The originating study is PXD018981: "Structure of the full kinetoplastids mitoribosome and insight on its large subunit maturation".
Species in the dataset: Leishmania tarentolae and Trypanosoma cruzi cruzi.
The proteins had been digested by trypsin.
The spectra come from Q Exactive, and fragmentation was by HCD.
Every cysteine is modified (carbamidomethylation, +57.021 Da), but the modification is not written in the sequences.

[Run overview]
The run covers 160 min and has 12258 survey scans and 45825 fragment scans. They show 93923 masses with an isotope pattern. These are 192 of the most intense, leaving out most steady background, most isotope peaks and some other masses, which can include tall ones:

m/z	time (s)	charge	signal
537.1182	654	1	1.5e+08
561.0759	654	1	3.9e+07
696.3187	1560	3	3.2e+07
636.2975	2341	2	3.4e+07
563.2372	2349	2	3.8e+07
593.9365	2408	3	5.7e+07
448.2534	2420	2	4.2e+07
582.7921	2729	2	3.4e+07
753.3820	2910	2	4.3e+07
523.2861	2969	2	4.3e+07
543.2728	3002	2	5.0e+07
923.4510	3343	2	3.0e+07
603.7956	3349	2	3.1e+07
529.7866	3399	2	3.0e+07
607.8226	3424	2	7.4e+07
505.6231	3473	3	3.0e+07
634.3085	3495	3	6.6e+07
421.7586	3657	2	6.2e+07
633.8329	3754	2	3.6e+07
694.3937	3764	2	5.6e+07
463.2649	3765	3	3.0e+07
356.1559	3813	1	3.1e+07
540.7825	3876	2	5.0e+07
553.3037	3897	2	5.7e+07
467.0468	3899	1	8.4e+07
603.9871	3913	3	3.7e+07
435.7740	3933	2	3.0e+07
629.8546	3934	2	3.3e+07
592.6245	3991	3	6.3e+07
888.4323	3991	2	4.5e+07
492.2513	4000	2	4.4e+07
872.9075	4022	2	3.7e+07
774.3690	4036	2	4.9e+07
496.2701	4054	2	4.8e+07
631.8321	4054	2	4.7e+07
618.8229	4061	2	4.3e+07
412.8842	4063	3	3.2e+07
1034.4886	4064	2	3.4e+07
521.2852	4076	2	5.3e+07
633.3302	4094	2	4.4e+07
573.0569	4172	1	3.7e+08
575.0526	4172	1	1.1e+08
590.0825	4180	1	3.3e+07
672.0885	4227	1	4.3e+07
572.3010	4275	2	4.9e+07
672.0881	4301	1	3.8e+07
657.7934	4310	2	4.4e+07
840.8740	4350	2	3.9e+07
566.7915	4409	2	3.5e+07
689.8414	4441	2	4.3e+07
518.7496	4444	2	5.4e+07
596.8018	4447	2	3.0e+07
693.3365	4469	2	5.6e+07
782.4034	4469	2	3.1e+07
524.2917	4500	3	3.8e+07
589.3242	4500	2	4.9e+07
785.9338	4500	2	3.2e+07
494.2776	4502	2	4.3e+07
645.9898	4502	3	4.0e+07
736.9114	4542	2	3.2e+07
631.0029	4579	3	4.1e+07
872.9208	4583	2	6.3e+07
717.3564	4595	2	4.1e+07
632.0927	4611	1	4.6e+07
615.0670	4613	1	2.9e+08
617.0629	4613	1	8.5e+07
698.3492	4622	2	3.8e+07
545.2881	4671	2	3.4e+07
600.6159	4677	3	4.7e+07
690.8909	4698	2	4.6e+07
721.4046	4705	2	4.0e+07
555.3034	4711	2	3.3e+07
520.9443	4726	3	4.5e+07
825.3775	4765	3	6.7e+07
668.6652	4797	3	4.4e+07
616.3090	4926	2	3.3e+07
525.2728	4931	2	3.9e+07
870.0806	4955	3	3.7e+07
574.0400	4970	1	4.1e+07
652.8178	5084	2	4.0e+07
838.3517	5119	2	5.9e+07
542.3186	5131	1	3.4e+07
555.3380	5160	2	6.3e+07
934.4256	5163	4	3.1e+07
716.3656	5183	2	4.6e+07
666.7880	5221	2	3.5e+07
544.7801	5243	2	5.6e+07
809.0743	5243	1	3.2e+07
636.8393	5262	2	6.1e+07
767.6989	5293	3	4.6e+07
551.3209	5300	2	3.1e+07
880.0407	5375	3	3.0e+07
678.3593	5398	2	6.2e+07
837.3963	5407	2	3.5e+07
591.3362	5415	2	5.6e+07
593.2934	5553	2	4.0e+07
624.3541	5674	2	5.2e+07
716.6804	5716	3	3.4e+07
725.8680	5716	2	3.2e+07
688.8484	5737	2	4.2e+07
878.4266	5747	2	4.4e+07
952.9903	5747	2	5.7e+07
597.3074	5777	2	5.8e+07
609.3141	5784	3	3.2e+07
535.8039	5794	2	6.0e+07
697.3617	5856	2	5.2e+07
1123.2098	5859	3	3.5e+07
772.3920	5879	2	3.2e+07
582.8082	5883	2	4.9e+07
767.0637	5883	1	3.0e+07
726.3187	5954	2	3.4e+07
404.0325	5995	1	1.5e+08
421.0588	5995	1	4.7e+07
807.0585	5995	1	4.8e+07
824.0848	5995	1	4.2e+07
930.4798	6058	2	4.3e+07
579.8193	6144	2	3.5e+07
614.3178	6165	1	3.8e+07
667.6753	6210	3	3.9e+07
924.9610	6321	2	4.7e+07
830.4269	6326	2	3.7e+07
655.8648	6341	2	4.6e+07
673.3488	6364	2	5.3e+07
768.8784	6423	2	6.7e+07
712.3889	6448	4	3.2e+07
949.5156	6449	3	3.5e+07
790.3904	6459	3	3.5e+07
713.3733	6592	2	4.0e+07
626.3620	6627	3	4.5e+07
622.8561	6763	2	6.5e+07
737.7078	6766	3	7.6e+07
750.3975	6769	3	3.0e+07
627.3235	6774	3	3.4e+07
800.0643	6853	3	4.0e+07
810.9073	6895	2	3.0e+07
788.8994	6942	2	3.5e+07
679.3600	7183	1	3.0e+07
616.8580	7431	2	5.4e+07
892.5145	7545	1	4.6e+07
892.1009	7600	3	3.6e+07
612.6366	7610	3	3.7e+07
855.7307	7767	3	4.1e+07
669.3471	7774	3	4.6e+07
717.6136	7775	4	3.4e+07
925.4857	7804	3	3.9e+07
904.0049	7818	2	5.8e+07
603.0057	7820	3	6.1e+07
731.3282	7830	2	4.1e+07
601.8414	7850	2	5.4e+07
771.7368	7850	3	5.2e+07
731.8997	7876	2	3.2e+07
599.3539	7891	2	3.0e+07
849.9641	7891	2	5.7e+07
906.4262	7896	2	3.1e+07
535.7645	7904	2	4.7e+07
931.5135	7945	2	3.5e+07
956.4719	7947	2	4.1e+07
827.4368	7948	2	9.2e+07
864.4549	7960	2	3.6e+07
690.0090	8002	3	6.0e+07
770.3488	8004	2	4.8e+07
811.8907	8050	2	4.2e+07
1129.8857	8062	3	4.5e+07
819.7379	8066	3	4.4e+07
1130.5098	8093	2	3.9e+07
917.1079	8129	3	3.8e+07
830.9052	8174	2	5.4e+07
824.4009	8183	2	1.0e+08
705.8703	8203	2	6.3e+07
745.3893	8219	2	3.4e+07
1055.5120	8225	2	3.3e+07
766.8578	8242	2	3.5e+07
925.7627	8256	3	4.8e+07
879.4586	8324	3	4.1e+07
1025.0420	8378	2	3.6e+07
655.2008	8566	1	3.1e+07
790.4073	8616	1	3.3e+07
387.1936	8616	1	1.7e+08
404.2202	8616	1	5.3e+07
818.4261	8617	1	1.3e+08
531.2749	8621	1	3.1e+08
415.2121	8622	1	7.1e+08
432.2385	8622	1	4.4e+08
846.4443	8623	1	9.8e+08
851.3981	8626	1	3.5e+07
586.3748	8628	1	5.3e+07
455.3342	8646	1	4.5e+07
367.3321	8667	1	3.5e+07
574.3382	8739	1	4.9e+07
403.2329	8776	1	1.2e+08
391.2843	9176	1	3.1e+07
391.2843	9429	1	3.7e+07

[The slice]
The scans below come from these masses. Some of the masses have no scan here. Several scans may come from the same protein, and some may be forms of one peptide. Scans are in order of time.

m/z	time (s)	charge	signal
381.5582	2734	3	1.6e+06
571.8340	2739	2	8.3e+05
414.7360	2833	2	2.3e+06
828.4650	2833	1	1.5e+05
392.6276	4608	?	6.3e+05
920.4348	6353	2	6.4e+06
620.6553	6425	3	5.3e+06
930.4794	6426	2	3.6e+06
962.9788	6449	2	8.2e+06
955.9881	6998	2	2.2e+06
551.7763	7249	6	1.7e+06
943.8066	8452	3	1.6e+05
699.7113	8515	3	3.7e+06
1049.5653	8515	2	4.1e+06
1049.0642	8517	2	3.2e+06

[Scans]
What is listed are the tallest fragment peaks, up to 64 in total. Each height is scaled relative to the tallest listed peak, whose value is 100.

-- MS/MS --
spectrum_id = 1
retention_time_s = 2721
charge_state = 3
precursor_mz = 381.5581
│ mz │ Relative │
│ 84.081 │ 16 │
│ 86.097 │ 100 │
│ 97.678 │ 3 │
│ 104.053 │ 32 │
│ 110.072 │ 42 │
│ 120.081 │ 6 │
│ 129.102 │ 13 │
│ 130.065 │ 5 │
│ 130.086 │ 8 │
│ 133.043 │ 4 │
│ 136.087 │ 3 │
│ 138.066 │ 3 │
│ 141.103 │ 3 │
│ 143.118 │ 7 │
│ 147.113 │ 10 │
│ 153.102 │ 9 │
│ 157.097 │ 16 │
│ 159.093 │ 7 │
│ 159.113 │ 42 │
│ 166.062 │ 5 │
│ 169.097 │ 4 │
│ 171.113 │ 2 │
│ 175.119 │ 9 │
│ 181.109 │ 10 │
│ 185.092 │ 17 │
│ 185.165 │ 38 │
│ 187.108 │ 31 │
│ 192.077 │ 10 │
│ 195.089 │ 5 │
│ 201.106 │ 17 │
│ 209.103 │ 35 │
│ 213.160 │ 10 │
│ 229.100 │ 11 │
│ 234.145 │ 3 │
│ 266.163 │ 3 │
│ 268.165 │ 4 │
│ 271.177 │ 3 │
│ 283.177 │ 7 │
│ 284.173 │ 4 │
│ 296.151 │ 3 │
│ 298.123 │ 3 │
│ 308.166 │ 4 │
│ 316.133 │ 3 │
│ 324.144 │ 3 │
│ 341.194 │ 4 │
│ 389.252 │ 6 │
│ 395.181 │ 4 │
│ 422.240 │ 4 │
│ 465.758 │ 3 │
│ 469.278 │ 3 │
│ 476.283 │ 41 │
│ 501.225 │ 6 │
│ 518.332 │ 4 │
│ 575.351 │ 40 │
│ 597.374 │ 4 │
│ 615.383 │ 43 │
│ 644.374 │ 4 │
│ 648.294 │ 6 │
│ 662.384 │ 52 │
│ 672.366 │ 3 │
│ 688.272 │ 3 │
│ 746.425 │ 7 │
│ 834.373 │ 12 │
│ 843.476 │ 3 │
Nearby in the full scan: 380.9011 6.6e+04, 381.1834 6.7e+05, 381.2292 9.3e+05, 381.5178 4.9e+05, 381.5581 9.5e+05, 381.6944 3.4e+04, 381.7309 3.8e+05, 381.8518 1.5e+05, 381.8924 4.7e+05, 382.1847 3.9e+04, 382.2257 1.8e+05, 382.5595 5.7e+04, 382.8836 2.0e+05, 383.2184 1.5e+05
Candidates, best first: {"IVSPMPGKVSK": "high, 99%"}
From: Methylcrotonoyl-coa carboxylase biotinylated subunitprotein-like protein (LtaPh_3136200, A0A640KPA4)
Identified fragments: 84.081 [Imm-K-NH3], 86.097 [Imm-L/I], 104.053 [Imm-M], 129.102 [y1-H2O], 130.086 [y1-NH3], 147.113 [y1], 185.165 [a2], 213.160 [b2], 234.145 [y2], 283.177 [int(PGK)], 298.123 [int(SPM-H2O)], 316.133 [int(SPM)], 422.240 [y8++], 465.758 [y9++], 469.278 [int(PGKVS)], 518.332 [y5], 597.374 [y6-H2O], 615.383 [y6], 746.425 [y7], 843.476 [y8]

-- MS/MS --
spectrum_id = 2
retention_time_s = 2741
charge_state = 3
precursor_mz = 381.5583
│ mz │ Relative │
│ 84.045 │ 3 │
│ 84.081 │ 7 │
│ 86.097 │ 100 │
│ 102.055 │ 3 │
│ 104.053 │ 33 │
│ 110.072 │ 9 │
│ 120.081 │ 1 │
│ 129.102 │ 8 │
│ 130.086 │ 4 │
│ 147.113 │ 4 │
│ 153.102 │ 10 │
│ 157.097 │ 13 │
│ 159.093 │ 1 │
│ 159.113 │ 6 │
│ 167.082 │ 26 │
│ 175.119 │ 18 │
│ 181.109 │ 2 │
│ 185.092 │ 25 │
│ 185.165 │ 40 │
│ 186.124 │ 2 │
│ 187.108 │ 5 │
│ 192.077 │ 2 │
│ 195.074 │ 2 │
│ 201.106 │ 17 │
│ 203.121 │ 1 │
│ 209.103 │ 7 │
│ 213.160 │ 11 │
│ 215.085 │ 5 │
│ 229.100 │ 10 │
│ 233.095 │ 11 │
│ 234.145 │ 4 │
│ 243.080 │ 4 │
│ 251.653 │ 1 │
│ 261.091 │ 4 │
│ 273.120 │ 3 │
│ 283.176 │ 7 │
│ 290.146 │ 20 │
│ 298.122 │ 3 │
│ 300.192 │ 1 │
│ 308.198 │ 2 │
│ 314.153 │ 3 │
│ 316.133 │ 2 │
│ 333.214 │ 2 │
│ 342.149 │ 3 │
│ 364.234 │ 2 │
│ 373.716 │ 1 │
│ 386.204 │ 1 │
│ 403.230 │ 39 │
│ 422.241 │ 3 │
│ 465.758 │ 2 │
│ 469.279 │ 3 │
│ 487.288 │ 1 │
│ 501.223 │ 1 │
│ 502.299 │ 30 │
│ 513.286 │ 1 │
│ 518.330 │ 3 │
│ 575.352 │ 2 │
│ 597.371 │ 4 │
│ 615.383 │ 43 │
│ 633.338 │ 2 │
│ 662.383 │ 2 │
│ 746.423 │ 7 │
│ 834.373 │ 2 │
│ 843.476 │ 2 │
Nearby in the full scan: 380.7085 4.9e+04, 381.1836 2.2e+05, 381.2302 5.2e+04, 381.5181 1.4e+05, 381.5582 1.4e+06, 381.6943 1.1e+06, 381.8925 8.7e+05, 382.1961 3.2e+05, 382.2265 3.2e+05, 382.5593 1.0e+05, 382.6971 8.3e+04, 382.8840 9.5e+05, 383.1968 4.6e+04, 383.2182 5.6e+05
The same precursor as scan 1 and at about the same time. Shared peaks include scan 1's y1, y2, y5, y6, y7, y8, y8++ and y9++.
Candidates, best first: {"IVSPMPGKVSK": "high, 99%"}
From: Methylcrotonoyl-coa carboxylase biotinylated subunitprotein-like protein (LtaPh_3136200, A0A640KPA4)
Identified fragments: 84.081 [Imm-K-NH3], 86.097 [Imm-L/I], 104.053 [Imm-M], 129.102 [y1-H2O], 130.086 [y1-NH3], 147.113 [y1], 157.097 [int(SP-CO)], 159.113 [int(VS-CO)], 167.082 [int(SP-H2O)], 185.092 [int(SP)], 185.165 [a2], 186.124 [int(GK)], 187.108 [int(VS)], 201.106 [int(PM-CO)], 213.160 [b2], 229.100 [int(PM)], 234.145 [y2], 283.176 [int(PGK)], 298.122 [int(SPM-H2O)], 300.192 [b3], 308.198 [y6++], 316.133 [int(SPM)], 333.214 [y3], 373.716 [y7++], 422.241 [y8++], 465.758 [y9++], 469.279 [int(PGKVS)], 518.330 [y5], 597.371 [y6-H2O], 615.383 [y6], 746.423 [y7], 843.476 [y8]

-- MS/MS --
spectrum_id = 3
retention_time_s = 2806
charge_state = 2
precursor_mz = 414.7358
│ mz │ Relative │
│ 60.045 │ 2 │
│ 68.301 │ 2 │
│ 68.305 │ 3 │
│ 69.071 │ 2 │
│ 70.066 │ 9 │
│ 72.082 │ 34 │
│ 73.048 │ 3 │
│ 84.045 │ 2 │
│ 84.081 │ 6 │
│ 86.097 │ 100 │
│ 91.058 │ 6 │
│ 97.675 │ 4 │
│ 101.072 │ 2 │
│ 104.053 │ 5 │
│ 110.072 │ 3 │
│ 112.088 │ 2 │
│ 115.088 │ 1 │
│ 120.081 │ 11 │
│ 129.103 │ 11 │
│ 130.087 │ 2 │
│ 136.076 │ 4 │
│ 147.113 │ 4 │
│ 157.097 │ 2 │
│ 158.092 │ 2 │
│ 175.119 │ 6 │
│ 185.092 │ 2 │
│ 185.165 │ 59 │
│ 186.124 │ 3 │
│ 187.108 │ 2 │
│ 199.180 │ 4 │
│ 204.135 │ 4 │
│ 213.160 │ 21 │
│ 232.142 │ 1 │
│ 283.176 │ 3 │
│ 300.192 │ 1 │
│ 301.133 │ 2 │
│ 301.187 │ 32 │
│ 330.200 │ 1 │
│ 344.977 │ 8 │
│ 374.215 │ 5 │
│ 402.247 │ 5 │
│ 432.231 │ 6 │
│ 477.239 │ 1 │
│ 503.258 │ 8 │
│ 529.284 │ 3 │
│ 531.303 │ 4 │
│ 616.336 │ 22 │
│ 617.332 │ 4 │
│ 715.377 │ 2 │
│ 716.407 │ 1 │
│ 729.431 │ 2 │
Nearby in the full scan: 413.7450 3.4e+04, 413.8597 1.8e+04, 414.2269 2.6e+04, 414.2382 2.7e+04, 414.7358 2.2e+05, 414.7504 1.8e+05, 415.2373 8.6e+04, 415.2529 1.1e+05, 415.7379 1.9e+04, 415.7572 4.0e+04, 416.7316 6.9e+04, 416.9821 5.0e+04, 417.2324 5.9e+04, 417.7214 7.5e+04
Relative to scan 1, the neutral mass is about 314.20 Da lighter. Recurring here: scan 1's b2 and y1. Moved by the same mass: that scan's y5 to 204.135 (y2 here), y6 to 301.187 (y3 here), y7 to 432.231 (y4 here), y8 to 529.284 (y5 here).
Candidates, best first: {"IVSPMPGK": "high, 99%"}
From: Methylcrotonoyl-coa carboxylase biotinylated subunitprotein-like protein (LtaPh_3136200, A0A640KPA4)
Identified fragments: 60.045 [Imm-S], 70.066 [Imm-P], 72.082 [Imm-V], 84.081 [Imm-K-NH3], 86.097 [Imm-L/I], 104.053 [Imm-M], 129.103 [y1-H2O], 130.087 [y1-NH3], 147.113 [y1], 157.097 [int(SP-CO)], 185.092 [int(SP)], 185.165 [a2], 186.124 [y2-H2O], 187.108 [y2-NH3], 204.135 [y2], 213.160 [b2], 283.176 [y3-H2O], 300.192 [b3], 301.187 [y3], 432.231 [y4], 529.284 [y5], 715.377 [y7]

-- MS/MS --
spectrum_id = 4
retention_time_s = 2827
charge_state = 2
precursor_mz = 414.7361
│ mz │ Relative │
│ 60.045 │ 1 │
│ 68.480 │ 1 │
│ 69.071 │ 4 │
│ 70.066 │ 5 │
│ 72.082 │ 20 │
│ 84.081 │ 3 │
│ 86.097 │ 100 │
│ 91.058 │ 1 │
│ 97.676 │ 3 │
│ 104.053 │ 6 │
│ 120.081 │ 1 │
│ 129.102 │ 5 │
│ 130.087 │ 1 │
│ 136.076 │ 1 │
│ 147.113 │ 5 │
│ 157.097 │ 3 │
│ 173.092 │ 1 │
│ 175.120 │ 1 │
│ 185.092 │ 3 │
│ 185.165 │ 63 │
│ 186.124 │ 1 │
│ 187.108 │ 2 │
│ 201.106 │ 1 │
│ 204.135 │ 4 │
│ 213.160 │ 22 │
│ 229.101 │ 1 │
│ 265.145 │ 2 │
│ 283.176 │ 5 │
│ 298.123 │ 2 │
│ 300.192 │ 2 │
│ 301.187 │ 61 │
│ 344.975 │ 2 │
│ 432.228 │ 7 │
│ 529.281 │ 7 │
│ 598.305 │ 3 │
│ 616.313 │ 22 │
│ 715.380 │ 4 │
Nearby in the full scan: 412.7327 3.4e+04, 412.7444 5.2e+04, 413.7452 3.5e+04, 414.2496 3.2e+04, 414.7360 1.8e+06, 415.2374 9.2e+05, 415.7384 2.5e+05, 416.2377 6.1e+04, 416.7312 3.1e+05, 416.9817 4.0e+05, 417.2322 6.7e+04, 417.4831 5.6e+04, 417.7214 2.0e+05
Same precursor as scan 3 and at about the same time. Recurring here: scan 3's b2, b3, y1, y2, y3, y4, y5 and y7.
Candidates, best first: {"IVSPMPGK": "high, 99%"}
From: Methylcrotonoyl-coa carboxylase biotinylated subunitprotein-like protein (LtaPh_3136200, A0A640KPA4)
Identified fragments: 60.045 [Imm-S], 70.066 [Imm-P], 72.082 [Imm-V], 84.081 [Imm-K-NH3], 86.097 [Imm-L/I], 104.053 [Imm-M], 129.102 [y1-H2O], 130.087 [y1-NH3], 147.113 [y1], 157.097 [int(SP-CO)], 185.092 [int(SP)], 185.165 [a2], 186.124 [y2-H2O], 187.108 [y2-NH3], 201.106 [int(PM-CO)], 204.135 [y2], 213.160 [b2], 229.101 [int(PM)], 265.145 [y5++], 283.176 [y3-H2O], 300.192 [b3], 301.187 [y3], 432.228 [y4], 529.281 [y5], 598.305 [y6-H2O], 616.313 [y6], 715.380 [y7]

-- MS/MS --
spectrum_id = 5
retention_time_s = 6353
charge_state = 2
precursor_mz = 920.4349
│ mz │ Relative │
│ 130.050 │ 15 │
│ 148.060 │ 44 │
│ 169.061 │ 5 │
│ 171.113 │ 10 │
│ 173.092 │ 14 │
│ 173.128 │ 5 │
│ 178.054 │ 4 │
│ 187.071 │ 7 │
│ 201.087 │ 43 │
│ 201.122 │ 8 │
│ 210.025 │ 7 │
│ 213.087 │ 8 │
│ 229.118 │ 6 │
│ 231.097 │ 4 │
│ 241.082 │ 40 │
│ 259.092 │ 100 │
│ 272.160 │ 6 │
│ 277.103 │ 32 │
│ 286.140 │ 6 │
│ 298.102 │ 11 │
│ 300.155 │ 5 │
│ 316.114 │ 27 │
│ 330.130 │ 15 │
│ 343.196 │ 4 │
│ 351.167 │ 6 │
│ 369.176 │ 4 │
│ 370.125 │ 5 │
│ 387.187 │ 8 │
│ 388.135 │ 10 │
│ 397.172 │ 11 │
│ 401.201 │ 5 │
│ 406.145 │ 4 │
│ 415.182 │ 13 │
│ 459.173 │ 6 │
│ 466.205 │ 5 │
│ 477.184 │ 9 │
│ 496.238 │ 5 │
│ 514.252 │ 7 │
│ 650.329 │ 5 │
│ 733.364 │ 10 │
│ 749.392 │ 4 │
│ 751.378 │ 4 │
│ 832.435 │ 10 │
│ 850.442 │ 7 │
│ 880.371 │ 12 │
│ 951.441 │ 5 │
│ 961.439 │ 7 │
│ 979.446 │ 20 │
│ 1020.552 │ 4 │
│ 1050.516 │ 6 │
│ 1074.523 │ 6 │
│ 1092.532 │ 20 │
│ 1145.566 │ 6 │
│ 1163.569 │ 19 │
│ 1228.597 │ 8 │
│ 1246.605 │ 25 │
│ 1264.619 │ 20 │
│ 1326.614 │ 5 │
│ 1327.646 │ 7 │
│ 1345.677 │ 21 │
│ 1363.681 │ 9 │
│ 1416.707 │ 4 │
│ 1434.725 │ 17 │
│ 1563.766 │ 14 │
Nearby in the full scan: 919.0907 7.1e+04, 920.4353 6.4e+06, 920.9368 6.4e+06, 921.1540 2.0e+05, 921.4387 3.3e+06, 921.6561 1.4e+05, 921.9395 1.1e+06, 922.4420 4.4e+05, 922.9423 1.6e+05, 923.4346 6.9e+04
Candidates, best first: {"EGEVVGGDHVLATVAEEE": "high, 99%"}
From: Methylcrotonoyl-coa carboxylase biotinylated subunitprotein-like protein (LtaPh_3136200, A0A640KPA4)
Identified fragments: 130.050 [y1-H2O], 148.060 [y1], 169.061 [b2-H2O], 171.113 [int(VA)], 173.092 [int(AT)], 173.128 [int(TV-CO)], 187.071 [b2], 201.087 [int(AE)], 201.122 [int(TV)], 229.118 [int(EV)], 259.092 [y2-H2O], 272.160 [int(ATV)], 277.103 [y2], 286.140 [int(GEV)], 298.102 [b3-H2O], 300.155 [int(VAE)], 316.114 [b3], 330.130 [int(AEE)], 343.196 [int(ATVA)], 387.187 [a4], 388.135 [y3-H2O], 397.172 [b4-H2O], 401.201 [int(TVAE)], 406.145 [y3], 415.182 [b4], 459.173 [y4-H2O], 477.184 [y4], 496.238 [b5-H2O], 514.252 [b5], 961.439 [b10-H2O], 979.446 [b10], 1074.523 [b11-H2O], 1092.532 [b11], 1145.566 [b12-H2O], 1163.569 [b12], 1246.605 [b13-H2O], 1264.619 [b13], 1326.614 [y13], 1345.677 [b14-H2O], 1363.681 [b14], 1416.707 [b15-H2O], 1434.725 [b15], 1563.766 [b16]

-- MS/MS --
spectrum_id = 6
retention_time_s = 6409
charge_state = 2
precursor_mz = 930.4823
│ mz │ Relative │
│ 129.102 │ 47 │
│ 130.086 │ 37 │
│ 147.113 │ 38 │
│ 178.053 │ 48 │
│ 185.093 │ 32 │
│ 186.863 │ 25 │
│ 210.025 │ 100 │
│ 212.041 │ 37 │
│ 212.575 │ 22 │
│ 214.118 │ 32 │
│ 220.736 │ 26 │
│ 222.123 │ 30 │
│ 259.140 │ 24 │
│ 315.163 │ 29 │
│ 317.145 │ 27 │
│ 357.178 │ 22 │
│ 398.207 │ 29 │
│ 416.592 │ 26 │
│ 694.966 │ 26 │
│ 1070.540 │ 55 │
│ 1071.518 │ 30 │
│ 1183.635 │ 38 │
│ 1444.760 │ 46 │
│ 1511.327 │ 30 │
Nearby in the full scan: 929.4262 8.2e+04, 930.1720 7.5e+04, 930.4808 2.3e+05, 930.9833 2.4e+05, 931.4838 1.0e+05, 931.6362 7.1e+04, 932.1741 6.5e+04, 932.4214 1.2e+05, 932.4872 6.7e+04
Candidates, best first: {"GGVTTNFISEHESQLLK": "fairly high, 90%"}
From: Methylcrotonoyl-coa carboxylase biotinylated subunitprotein-like protein (LtaPh_3136200, A0A640KPA4)
Identified fragments: 129.102 [y1-H2O], 130.086 [y1-NH3], 147.113 [y1], 214.118 [b3], 315.163 [b4], 317.145 [int(TTN)], 398.207 [b5-H2O], 1070.540 [y9], 1183.635 [y10], 1444.760 [y12]

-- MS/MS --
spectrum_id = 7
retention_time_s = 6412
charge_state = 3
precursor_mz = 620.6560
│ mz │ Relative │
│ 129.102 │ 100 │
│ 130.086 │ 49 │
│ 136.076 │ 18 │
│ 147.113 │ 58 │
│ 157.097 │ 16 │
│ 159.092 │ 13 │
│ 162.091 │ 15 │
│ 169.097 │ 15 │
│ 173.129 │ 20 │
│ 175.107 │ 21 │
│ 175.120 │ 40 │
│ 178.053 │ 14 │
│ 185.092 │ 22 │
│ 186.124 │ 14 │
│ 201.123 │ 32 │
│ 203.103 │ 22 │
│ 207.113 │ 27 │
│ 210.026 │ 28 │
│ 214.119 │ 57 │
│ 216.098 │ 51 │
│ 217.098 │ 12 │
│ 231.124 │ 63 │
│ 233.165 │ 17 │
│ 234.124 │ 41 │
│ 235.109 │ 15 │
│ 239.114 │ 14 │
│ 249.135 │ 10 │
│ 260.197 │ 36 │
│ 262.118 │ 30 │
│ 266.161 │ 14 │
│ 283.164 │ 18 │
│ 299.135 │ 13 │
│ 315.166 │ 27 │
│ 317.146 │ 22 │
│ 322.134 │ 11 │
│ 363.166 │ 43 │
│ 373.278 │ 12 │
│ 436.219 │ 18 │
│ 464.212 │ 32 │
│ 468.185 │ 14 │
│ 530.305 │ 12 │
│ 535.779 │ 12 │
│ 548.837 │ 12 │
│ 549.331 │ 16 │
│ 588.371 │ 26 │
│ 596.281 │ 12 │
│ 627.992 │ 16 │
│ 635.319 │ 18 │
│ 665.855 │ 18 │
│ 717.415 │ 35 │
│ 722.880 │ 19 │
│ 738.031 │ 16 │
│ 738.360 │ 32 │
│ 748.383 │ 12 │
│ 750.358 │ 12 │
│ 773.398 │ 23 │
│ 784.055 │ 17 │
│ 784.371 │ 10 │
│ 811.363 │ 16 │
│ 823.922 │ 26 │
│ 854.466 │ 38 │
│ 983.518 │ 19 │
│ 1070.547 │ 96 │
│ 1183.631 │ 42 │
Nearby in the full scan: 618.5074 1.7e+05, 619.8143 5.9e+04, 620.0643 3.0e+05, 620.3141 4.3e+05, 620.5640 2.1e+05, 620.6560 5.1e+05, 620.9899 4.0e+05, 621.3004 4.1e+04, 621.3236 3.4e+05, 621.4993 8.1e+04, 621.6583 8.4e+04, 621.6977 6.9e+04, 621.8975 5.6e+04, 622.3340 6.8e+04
Same neutral mass as scan 6, in a different charge state and at about the same time. Recurring here: that scan's b3, b4, y1, y9 and y10.
Candidates, best first: {"GGVTTNFISEHESQLLK": "high, 99%"}
From: Methylcrotonoyl-coa carboxylase biotinylated subunitprotein-like protein (LtaPh_3136200, A0A640KPA4)
Identified fragments: 129.102 [y1-H2O], 130.086 [y1-NH3], 147.113 [y1], 186.124 [a3], 214.119 [b3], 260.197 [y2], 299.135 [int(TTN-H2O)], 315.166 [b4], 317.146 [int(TTN)], 363.166 [int(TNF)], 373.278 [y3], 464.212 [int(TTNF)], 535.779 [y9++], 588.371 [y5], 665.855 [y11++], 717.415 [y6], 722.880 [y12++], 773.398 [y13++], 823.922 [y14++], 854.466 [y7], 983.518 [y8], 1070.547 [y9], 1183.631 [y10]

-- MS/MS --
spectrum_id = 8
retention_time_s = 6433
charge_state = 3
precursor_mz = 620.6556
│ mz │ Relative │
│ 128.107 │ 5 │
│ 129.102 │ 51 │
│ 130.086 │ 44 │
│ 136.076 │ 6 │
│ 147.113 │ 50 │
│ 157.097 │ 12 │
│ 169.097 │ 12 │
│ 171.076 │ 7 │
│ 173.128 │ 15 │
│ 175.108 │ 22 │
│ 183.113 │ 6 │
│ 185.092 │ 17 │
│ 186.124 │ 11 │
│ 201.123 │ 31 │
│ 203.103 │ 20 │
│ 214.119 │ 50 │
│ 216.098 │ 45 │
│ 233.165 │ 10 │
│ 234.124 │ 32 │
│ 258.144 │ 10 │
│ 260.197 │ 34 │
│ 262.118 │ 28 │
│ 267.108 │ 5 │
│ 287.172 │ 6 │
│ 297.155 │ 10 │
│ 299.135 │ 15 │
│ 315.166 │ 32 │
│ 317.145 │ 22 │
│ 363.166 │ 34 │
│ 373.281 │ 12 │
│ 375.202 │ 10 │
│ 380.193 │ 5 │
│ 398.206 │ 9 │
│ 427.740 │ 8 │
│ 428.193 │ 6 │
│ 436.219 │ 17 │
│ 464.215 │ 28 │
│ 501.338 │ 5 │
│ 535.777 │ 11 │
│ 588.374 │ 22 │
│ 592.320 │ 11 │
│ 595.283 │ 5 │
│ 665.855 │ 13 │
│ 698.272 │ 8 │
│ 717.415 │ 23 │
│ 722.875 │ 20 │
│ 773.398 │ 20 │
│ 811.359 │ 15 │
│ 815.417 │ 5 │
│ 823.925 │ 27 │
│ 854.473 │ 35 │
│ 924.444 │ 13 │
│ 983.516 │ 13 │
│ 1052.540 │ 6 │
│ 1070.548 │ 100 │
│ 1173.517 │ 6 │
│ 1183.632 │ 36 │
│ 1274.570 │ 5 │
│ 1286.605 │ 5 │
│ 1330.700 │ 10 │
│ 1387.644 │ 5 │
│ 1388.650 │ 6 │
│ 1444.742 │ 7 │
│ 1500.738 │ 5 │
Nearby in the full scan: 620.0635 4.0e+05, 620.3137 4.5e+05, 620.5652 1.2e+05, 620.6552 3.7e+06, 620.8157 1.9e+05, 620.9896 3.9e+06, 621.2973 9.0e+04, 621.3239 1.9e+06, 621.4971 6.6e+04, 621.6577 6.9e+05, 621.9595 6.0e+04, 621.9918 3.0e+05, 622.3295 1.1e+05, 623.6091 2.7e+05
Same precursor as scan 7 and at about the same time. Recurring here: scan 7's y8, y9, y9++, y10, y11++, y12++, y13++ and y14++.
Candidates, best first: {"GGVTTNFISEHESQLLK": "high, 99%"}
From: Methylcrotonoyl-coa carboxylase biotinylated subunitprotein-like protein (LtaPh_3136200, A0A640KPA4)
Identified fragments: 129.102 [y1-H2O], 130.086 [y1-NH3], 147.113 [y1], 157.097 [int(GV)], 173.128 [int(VT-CO)], 175.108 [int(TT-CO)], 183.113 [int(VT-H2O)], 185.092 [int(TT-H2O)], 186.124 [a3], 201.123 [int(VT)], 203.103 [int(TT)], 214.119 [b3], 216.098 [int(TN)], 234.124 [int(NF-CO)], 258.144 [int(GVT)], 260.197 [y2], 262.118 [int(NF)], 267.108 [int(EH)], 287.172 [a4], 297.155 [b4-H2O], 299.135 [int(TTN-H2O)], 315.166 [b4], 317.145 [int(TTN)], 363.166 [int(TNF)], 373.281 [y3], 375.202 [int(NFI)], 398.206 [b5-H2O], 427.740 [y7++], 464.215 [int(TTNF)], 501.338 [y4], 535.777 [y9++], 588.374 [y5], 592.320 [y10++], 665.855 [y11++], 717.415 [y6], 722.875 [y12++], 773.398 [y13++], 815.417 [y14-NH3++], 823.925 [y14++], 854.473 [y7], 983.516 [y8], 1052.540 [y9-H2O], 1070.548 [y9], 1183.632 [y10], 1330.700 [y11], 1444.742 [y12]

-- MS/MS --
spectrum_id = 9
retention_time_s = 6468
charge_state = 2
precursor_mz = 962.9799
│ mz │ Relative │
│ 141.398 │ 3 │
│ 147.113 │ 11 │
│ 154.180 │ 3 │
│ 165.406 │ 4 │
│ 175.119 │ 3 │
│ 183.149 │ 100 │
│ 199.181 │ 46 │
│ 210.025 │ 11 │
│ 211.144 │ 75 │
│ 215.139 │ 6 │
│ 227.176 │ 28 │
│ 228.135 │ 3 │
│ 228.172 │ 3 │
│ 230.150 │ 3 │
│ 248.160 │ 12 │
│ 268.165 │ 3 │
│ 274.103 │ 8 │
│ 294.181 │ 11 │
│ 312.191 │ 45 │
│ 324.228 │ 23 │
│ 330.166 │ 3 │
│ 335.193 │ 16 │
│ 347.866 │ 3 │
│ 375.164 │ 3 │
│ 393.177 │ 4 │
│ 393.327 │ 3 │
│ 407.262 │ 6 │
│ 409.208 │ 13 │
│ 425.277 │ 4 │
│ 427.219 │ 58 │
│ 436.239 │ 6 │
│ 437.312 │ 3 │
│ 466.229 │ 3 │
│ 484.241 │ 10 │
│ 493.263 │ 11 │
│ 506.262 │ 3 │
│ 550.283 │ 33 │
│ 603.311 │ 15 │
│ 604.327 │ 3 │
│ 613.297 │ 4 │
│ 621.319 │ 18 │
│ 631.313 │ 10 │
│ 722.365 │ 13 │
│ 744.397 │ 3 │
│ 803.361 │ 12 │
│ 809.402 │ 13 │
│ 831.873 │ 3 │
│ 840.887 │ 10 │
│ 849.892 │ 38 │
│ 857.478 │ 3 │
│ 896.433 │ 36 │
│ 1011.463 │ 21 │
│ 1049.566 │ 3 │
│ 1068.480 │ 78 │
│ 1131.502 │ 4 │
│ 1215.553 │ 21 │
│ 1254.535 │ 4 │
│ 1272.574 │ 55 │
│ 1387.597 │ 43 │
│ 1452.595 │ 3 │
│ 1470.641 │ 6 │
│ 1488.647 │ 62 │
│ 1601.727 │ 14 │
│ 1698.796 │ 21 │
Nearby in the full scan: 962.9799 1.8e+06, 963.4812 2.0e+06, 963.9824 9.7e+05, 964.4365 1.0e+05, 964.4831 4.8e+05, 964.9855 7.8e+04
Candidates, best first: {"LLPLTDGFGDSSTAGGTSTK": "high, 99%"}
From: Methylcrotonoyl-coa carboxylase biotinylated subunitprotein-like protein (LtaPh_3136200, A0A640KPA4)
Identified fragments: 147.113 [y1], 183.149 [int(LP-CO)], 199.181 [a2], 211.144 [int(LP)], 215.139 [int(LT)], 227.176 [b2], 230.150 [y2-H2O], 248.160 [y2], 274.103 [int(TDG)], 294.181 [int(PLT-H2O)], 312.191 [int(PLT)], 324.228 [b3], 330.166 [int(LTD)], 335.193 [y3], 425.277 [int(LPLT)], 427.219 [int(PLTD)], 436.239 [y4], 437.312 [b4], 484.241 [int(PLTDG)], 493.263 [y5], 550.283 [y6], 603.311 [y7-H2O], 621.319 [y7], 631.313 [int(PLTDGF)], 722.365 [y8], 809.402 [y9], 840.887 [y18-H2O++], 849.892 [y18++], 857.478 [b8], 896.433 [y10], 1011.463 [y11], 1068.480 [y12], 1215.553 [y13], 1272.574 [y14], 1387.597 [y15], 1470.641 [y16-H2O], 1488.647 [y16], 1601.727 [y17], 1698.796 [y18]

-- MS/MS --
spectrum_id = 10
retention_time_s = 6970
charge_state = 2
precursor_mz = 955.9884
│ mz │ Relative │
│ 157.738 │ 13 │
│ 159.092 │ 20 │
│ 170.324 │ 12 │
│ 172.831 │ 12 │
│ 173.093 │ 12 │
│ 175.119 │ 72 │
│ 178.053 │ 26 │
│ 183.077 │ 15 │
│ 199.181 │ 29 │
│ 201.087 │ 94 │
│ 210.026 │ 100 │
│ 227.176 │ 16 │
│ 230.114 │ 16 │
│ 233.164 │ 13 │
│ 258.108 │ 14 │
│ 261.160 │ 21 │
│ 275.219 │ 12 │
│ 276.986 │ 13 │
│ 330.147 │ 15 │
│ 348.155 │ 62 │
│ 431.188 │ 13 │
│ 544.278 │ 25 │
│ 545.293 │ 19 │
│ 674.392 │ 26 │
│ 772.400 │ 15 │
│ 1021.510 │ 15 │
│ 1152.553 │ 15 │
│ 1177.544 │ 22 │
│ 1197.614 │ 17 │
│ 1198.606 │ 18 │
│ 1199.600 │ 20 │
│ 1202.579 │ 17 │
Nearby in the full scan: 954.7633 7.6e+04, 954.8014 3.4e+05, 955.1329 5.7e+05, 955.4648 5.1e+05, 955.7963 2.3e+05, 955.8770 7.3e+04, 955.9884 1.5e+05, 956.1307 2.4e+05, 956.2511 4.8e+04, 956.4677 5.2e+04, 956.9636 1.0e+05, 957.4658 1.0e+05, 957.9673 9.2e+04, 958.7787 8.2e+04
Candidates, best first: unassigned

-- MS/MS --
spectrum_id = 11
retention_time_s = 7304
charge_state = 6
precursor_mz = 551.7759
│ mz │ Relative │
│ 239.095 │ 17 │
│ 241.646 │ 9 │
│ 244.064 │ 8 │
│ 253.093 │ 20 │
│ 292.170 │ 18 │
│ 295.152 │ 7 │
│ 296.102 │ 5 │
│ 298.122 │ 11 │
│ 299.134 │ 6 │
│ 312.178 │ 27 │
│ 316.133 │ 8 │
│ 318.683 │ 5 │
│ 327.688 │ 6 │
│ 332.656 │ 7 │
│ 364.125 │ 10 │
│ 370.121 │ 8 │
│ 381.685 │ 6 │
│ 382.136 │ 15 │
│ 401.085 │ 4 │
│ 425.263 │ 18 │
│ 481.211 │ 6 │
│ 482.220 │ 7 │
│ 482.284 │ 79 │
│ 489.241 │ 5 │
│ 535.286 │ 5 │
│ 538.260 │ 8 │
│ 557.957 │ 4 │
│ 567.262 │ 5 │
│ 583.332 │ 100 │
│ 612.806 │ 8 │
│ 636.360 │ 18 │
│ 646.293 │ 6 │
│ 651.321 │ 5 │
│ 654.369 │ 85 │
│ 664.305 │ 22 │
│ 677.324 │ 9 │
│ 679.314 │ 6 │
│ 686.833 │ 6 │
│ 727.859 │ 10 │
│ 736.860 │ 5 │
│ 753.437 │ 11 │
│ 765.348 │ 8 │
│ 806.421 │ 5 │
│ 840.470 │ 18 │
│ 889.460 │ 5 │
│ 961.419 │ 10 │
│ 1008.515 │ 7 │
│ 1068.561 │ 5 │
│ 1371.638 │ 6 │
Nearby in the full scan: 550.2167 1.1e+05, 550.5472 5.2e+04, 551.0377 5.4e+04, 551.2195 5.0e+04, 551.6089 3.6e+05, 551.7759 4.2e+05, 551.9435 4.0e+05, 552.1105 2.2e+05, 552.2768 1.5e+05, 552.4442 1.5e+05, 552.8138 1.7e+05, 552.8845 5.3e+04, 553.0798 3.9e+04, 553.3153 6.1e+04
Candidates, best first: unidentified
Seems to contain ions of: ALEDHPLREYFTTPSNLHDPMSVATGLHR/6 at m/z 551.61, with 312.178 [y2], 425.263 [y3], 482.284 [y4], 583.332 [y5], 654.369 [y6], 753.437 [y7], 840.470 [y8], 1068.561 [y10]

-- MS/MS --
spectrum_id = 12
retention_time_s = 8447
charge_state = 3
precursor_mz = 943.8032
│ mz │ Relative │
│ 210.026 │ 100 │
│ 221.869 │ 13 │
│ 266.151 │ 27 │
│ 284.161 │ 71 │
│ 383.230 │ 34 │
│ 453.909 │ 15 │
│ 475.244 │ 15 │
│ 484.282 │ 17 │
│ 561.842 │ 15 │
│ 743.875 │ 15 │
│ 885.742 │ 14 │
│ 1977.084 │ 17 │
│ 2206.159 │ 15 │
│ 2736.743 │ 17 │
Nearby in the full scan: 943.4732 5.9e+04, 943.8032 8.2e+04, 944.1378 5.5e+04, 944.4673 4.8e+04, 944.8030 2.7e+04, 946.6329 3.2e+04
Candidates, best first: {"SPVVTPEVAAMAATAWLLNRCDNWR at M+1": "low, 55%", "something unlisted": "low, 45%"}
From: Methylcrotonoyl-coa carboxylase biotinylated subunitprotein-like protein (LtaPh_3136200, A0A640KPA4), if the peptide is right
Identified fragments: 266.151 [b3-H2O], 284.161 [b3], 383.230 [b4], 475.244 [y3], 484.282 [b5]

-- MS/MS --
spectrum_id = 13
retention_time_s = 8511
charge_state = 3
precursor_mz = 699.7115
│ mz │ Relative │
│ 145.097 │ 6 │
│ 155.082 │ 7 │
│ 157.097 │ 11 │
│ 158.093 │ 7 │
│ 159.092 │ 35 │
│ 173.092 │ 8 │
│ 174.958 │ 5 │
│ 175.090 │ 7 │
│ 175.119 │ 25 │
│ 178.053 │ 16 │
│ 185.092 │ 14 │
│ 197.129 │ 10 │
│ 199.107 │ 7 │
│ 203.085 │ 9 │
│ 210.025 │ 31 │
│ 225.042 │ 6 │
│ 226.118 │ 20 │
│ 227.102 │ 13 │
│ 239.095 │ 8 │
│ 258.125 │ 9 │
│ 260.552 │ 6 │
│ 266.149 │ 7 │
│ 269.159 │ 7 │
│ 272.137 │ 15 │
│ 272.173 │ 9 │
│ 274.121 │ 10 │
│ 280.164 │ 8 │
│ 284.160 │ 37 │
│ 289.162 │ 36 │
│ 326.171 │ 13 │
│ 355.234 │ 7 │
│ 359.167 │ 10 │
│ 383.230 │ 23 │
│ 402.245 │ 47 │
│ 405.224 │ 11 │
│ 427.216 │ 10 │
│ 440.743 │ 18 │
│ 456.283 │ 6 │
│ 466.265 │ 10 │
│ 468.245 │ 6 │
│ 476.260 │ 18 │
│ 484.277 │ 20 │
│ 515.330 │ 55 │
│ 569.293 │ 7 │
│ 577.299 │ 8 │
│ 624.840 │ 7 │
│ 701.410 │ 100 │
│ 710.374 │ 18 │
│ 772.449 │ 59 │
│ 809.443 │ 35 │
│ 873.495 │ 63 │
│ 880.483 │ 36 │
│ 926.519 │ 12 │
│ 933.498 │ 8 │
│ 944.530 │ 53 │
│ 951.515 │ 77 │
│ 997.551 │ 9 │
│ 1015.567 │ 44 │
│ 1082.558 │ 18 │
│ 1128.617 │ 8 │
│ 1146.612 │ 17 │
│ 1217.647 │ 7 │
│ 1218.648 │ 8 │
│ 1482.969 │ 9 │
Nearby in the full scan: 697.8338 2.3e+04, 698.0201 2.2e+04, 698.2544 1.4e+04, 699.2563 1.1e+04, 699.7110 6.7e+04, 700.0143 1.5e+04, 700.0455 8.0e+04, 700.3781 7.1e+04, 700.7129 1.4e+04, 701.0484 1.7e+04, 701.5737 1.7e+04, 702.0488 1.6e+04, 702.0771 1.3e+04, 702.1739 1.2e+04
Candidates, best first: {"SPVVTPEVAAMAATAWLLNR": "high, 99%"}
From: Methylcrotonoyl-coa carboxylase biotinylated subunitprotein-like protein (LtaPh_3136200, A0A640KPA4)
Identified fragments: 145.097 [int(AT-CO)], 155.082 [int(AT-H2O)], 157.097 [a2], 158.093 [y1-NH3], 159.092 [Imm-W], 173.092 [int(AT)], 175.090 [int(AM-CO)], 175.119 [y1], 185.092 [b2], 197.129 [int(PV)], 199.107 [int(TP)], 203.085 [int(AM)], 227.102 [int(PE)], 258.125 [int(AW)], 266.149 [b3-H2O], 272.137 [y2-NH3], 274.121 [int(AAM)], 284.160 [b3], 289.162 [y2], 326.171 [int(PEV)], 355.234 [a4], 383.230 [b4], 402.245 [y3], 427.216 [int(VTPE)], 456.283 [a5], 466.265 [b5-H2O], 468.245 [int(PEVAA)], 484.277 [b5], 515.330 [y4], 701.410 [y5], 710.374 [b7], 772.449 [y6], 809.443 [b8], 873.495 [y7], 880.483 [b9], 926.519 [y8-H2O], 933.498 [b10-H2O], 944.530 [y8], 951.515 [b10], 997.551 [y9-H2O], 1015.567 [y9], 1082.558 [b11], 1146.612 [y10], 1217.647 [y11], 1218.648 [y11 isotope]

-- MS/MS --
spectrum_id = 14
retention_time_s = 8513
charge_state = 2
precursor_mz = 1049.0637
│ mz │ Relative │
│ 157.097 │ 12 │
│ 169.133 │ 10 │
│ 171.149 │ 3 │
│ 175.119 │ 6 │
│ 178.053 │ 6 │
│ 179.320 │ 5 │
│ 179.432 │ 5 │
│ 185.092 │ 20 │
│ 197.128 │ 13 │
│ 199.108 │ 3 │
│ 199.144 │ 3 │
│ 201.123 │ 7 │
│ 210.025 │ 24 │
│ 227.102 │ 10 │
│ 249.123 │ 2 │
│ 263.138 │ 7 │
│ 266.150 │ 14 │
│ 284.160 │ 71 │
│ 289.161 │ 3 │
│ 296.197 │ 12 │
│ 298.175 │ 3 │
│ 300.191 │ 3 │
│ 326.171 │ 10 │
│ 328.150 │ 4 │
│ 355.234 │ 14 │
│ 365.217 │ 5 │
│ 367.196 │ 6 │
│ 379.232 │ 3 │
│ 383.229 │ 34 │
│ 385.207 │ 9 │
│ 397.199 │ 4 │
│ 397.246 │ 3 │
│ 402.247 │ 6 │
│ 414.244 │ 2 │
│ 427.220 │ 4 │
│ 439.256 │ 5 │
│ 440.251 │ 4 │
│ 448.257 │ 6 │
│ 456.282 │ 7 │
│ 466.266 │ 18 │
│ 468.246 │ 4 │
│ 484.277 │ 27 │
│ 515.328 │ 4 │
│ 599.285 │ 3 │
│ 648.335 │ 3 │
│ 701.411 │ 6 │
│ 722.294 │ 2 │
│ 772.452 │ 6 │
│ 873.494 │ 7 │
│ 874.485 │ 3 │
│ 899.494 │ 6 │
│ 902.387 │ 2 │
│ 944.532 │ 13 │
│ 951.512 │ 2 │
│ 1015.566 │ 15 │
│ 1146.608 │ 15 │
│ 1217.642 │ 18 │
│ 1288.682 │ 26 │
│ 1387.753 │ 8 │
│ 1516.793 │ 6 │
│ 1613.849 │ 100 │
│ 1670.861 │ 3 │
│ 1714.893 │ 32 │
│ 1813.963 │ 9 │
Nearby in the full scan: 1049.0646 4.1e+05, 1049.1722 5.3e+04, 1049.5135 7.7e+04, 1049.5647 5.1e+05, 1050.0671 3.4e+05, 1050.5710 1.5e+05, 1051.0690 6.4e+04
The same neutral mass as scan 13, at another charge and at about the same time. Recurring here: scan 13's y4, y5, y6, y7, y8, y9, y10 and y11.
Candidates, best first: {"SPVVTPEVAAMAATAWLLNR": "high, 99%"}
From: Methylcrotonoyl-coa carboxylase biotinylated subunitprotein-like protein (LtaPh_3136200, A0A640KPA4)
Identified fragments: 157.097 [a2], 169.133 [int(PV-CO)], 171.149 [int(VV-CO)], 175.119 [y1], 185.092 [b2], 197.128 [int(PV)], 199.108 [int(TP)], 199.144 [int(VV)], 201.123 [int(VT)], 227.102 [int(PE)], 266.150 [b3-H2O], 284.160 [b3], 289.161 [y2], 296.197 [int(PVV)], 298.175 [int(VTP)], 300.191 [int(VVT)], 326.171 [int(PEV)], 328.150 [int(TPE)], 355.234 [a4], 365.217 [b4-H2O], 383.229 [b4], 397.246 [int(PVVT)], 402.247 [y3], 427.220 [int(VTPE)], 456.282 [a5], 466.266 [b5-H2O], 468.246 [int(PEVAA)], 484.277 [b5], 515.328 [y4], 599.285 [int(PEVAAM)], 701.411 [y5], 772.452 [y6], 873.494 [y7], 944.532 [y8], 951.512 [b10], 1015.566 [y9], 1146.608 [y10], 1217.642 [y11], 1288.682 [y12], 1387.753 [y13], 1516.793 [y14], 1613.849 [y15], 1714.893 [y16], 1813.963 [y17]

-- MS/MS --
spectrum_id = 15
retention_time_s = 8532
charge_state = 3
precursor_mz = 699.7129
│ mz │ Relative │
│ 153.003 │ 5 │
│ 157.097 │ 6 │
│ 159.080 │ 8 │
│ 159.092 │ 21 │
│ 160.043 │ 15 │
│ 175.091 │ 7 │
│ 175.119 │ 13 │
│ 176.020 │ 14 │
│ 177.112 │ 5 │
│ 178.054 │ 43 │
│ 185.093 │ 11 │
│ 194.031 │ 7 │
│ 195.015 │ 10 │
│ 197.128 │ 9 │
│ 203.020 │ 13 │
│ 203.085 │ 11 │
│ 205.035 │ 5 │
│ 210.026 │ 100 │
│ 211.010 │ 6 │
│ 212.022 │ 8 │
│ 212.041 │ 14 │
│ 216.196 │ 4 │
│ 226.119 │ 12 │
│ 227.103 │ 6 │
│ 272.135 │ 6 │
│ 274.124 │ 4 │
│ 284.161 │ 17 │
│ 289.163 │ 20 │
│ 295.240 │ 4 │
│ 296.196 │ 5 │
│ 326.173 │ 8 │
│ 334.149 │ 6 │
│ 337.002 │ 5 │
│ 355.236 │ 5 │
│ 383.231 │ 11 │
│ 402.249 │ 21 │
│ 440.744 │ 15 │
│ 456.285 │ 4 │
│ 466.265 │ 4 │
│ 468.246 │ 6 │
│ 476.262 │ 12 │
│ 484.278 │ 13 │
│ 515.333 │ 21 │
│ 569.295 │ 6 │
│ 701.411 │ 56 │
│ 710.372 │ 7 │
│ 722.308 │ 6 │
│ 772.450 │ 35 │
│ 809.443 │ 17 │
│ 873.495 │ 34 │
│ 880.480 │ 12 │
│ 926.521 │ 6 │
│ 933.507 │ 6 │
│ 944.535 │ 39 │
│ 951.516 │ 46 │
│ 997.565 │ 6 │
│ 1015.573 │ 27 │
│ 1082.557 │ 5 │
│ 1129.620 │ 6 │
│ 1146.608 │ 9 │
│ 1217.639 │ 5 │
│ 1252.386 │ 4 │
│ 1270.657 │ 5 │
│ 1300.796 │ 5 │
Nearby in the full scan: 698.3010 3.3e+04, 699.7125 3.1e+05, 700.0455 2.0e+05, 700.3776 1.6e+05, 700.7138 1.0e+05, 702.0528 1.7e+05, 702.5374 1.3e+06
The same neutral mass as scan 14, at another charge and at about the same time. Shared peaks include scan 14's y4, y5, y6, y7, y8, y9, y10 and y11.
Candidates, best first: {"SPVVTPEVAAMAATAWLLNR": "high, 99%"}
From: Methylcrotonoyl-coa carboxylase biotinylated subunitprotein-like protein (LtaPh_3136200, A0A640KPA4)
Identified fragments: 157.097 [a2], 159.092 [Imm-W], 175.091 [int(AM-CO)], 175.119 [y1], 185.093 [b2], 197.128 [int(PV)], 203.085 [int(AM)], 227.103 [int(PE)], 272.135 [y2-NH3], 274.124 [int(AAM)], 284.161 [b3], 289.163 [y2], 296.196 [int(PVV)], 326.173 [int(PEV)], 355.236 [a4], 383.231 [b4], 402.249 [y3], 456.285 [a5], 466.265 [b5-H2O], 468.246 [int(PEVAA)], 484.278 [b5], 515.333 [y4], 701.411 [y5], 710.372 [b7], 772.450 [y6], 809.443 [b8], 873.495 [y7], 880.480 [b9], 926.521 [y8-H2O], 933.507 [b10-H2O], 944.535 [y8], 951.516 [b10], 997.565 [y9-H2O], 1015.573 [y9], 1082.557 [b11], 1146.608 [y10], 1217.639 [y11]

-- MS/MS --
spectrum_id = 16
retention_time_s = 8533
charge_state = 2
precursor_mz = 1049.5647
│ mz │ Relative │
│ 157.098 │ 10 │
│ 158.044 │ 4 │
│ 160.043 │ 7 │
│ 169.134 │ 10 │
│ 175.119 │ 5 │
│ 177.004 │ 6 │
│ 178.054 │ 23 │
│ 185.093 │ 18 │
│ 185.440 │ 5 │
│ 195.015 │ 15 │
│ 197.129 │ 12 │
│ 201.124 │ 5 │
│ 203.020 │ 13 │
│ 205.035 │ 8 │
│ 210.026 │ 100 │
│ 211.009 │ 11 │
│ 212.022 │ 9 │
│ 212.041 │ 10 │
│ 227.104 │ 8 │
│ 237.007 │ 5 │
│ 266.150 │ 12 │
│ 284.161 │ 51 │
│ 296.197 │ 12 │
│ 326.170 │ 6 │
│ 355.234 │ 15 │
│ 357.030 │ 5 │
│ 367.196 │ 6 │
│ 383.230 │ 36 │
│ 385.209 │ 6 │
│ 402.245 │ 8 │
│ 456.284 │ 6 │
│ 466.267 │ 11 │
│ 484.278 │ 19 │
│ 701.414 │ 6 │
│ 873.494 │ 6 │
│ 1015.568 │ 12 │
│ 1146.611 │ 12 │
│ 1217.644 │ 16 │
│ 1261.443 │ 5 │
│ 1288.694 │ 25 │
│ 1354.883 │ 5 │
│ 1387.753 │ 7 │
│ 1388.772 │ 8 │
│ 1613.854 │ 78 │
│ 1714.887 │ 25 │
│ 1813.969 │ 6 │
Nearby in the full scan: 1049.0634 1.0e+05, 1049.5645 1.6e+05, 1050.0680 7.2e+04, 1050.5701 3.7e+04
Candidates, best first: {"SPVVTPEVAAMAATAWLLNR at M+1": "high, 99%"}
From: Methylcrotonoyl-coa carboxylase biotinylated subunitprotein-like protein (LtaPh_3136200, A0A640KPA4)
Identified fragments: 157.098 [a2], 169.134 [int(PV-CO)], 175.119 [y1], 185.093 [b2], 197.129 [int(PV)], 201.124 [int(VT)], 227.104 [int(PE)], 266.150 [b3-H2O], 284.161 [b3], 296.197 [int(PVV)], 326.170 [int(PEV)], 355.234 [a4], 383.230 [b4], 402.245 [y3], 456.284 [a5], 466.267 [b5-H2O], 484.278 [b5], 701.414 [y5], 873.494 [y7], 1015.568 [y9], 1146.611 [y10], 1217.644 [y11], 1288.694 [y12], 1387.753 [y13], 1613.854 [y15], 1714.887 [y16], 1813.969 [y17]

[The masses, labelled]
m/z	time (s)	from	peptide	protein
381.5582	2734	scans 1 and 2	IVSPMPGKVSK	Methylcrotonoyl-coa carboxylase biotinylated subunitprotein-like protein (A0A640KPA4)
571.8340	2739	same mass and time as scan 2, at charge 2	IVSPMPGKVSK	Methylcrotonoyl-coa carboxylase biotinylated subunitprotein-like protein (A0A640KPA4)
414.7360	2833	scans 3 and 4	IVSPMPGK	Methylcrotonoyl-coa carboxylase biotinylated subunitprotein-like protein (A0A640KPA4)
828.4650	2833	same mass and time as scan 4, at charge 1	IVSPMPGK	Methylcrotonoyl-coa carboxylase biotinylated subunitprotein-like protein (A0A640KPA4)
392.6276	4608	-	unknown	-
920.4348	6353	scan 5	EGEVVGGDHVLATVAEEE	Methylcrotonoyl-coa carboxylase biotinylated subunitprotein-like protein (A0A640KPA4)
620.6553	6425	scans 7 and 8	GGVTTNFISEHESQLLK	Methylcrotonoyl-coa carboxylase biotinylated subunitprotein-like protein (A0A640KPA4)
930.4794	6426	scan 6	GGVTTNFISEHESQLLK	Methylcrotonoyl-coa carboxylase biotinylated subunitprotein-like protein (A0A640KPA4)
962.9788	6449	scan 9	LLPLTDGFGDSSTAGGTSTK	Methylcrotonoyl-coa carboxylase biotinylated subunitprotein-like protein (A0A640KPA4)
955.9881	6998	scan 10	unknown	-
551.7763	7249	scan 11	unknown	-
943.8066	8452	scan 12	SPVVTPEVAAMAATAWLLNRCDNWR at M+1 (uncertain)	Methylcrotonoyl-coa carboxylase biotinylated subunitprotein-like protein (A0A640KPA4), if the peptide is right
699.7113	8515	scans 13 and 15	SPVVTPEVAAMAATAWLLNR	Methylcrotonoyl-coa carboxylase biotinylated subunitprotein-like protein (A0A640KPA4)
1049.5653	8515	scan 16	SPVVTPEVAAMAATAWLLNR at M+1	Methylcrotonoyl-coa carboxylase biotinylated subunitprotein-like protein (A0A640KPA4)
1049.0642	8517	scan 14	SPVVTPEVAAMAATAWLLNR	Methylcrotonoyl-coa carboxylase biotinylated subunitprotein-like protein (A0A640KPA4)

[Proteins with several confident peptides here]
- Scans 1, 2, 3, 4, 5, 6, 7, 8, 9, 13, 14, 15 and 16: 6 peptides of Methylcrotonoyl-coa carboxylase biotinylated subunitprotein-like protein (LtaPh_3136200, A0A640KPA4). These scans cover residues 501-537, 644-674 and 715-732 of its 732 residues. Scan 12 may belong here too.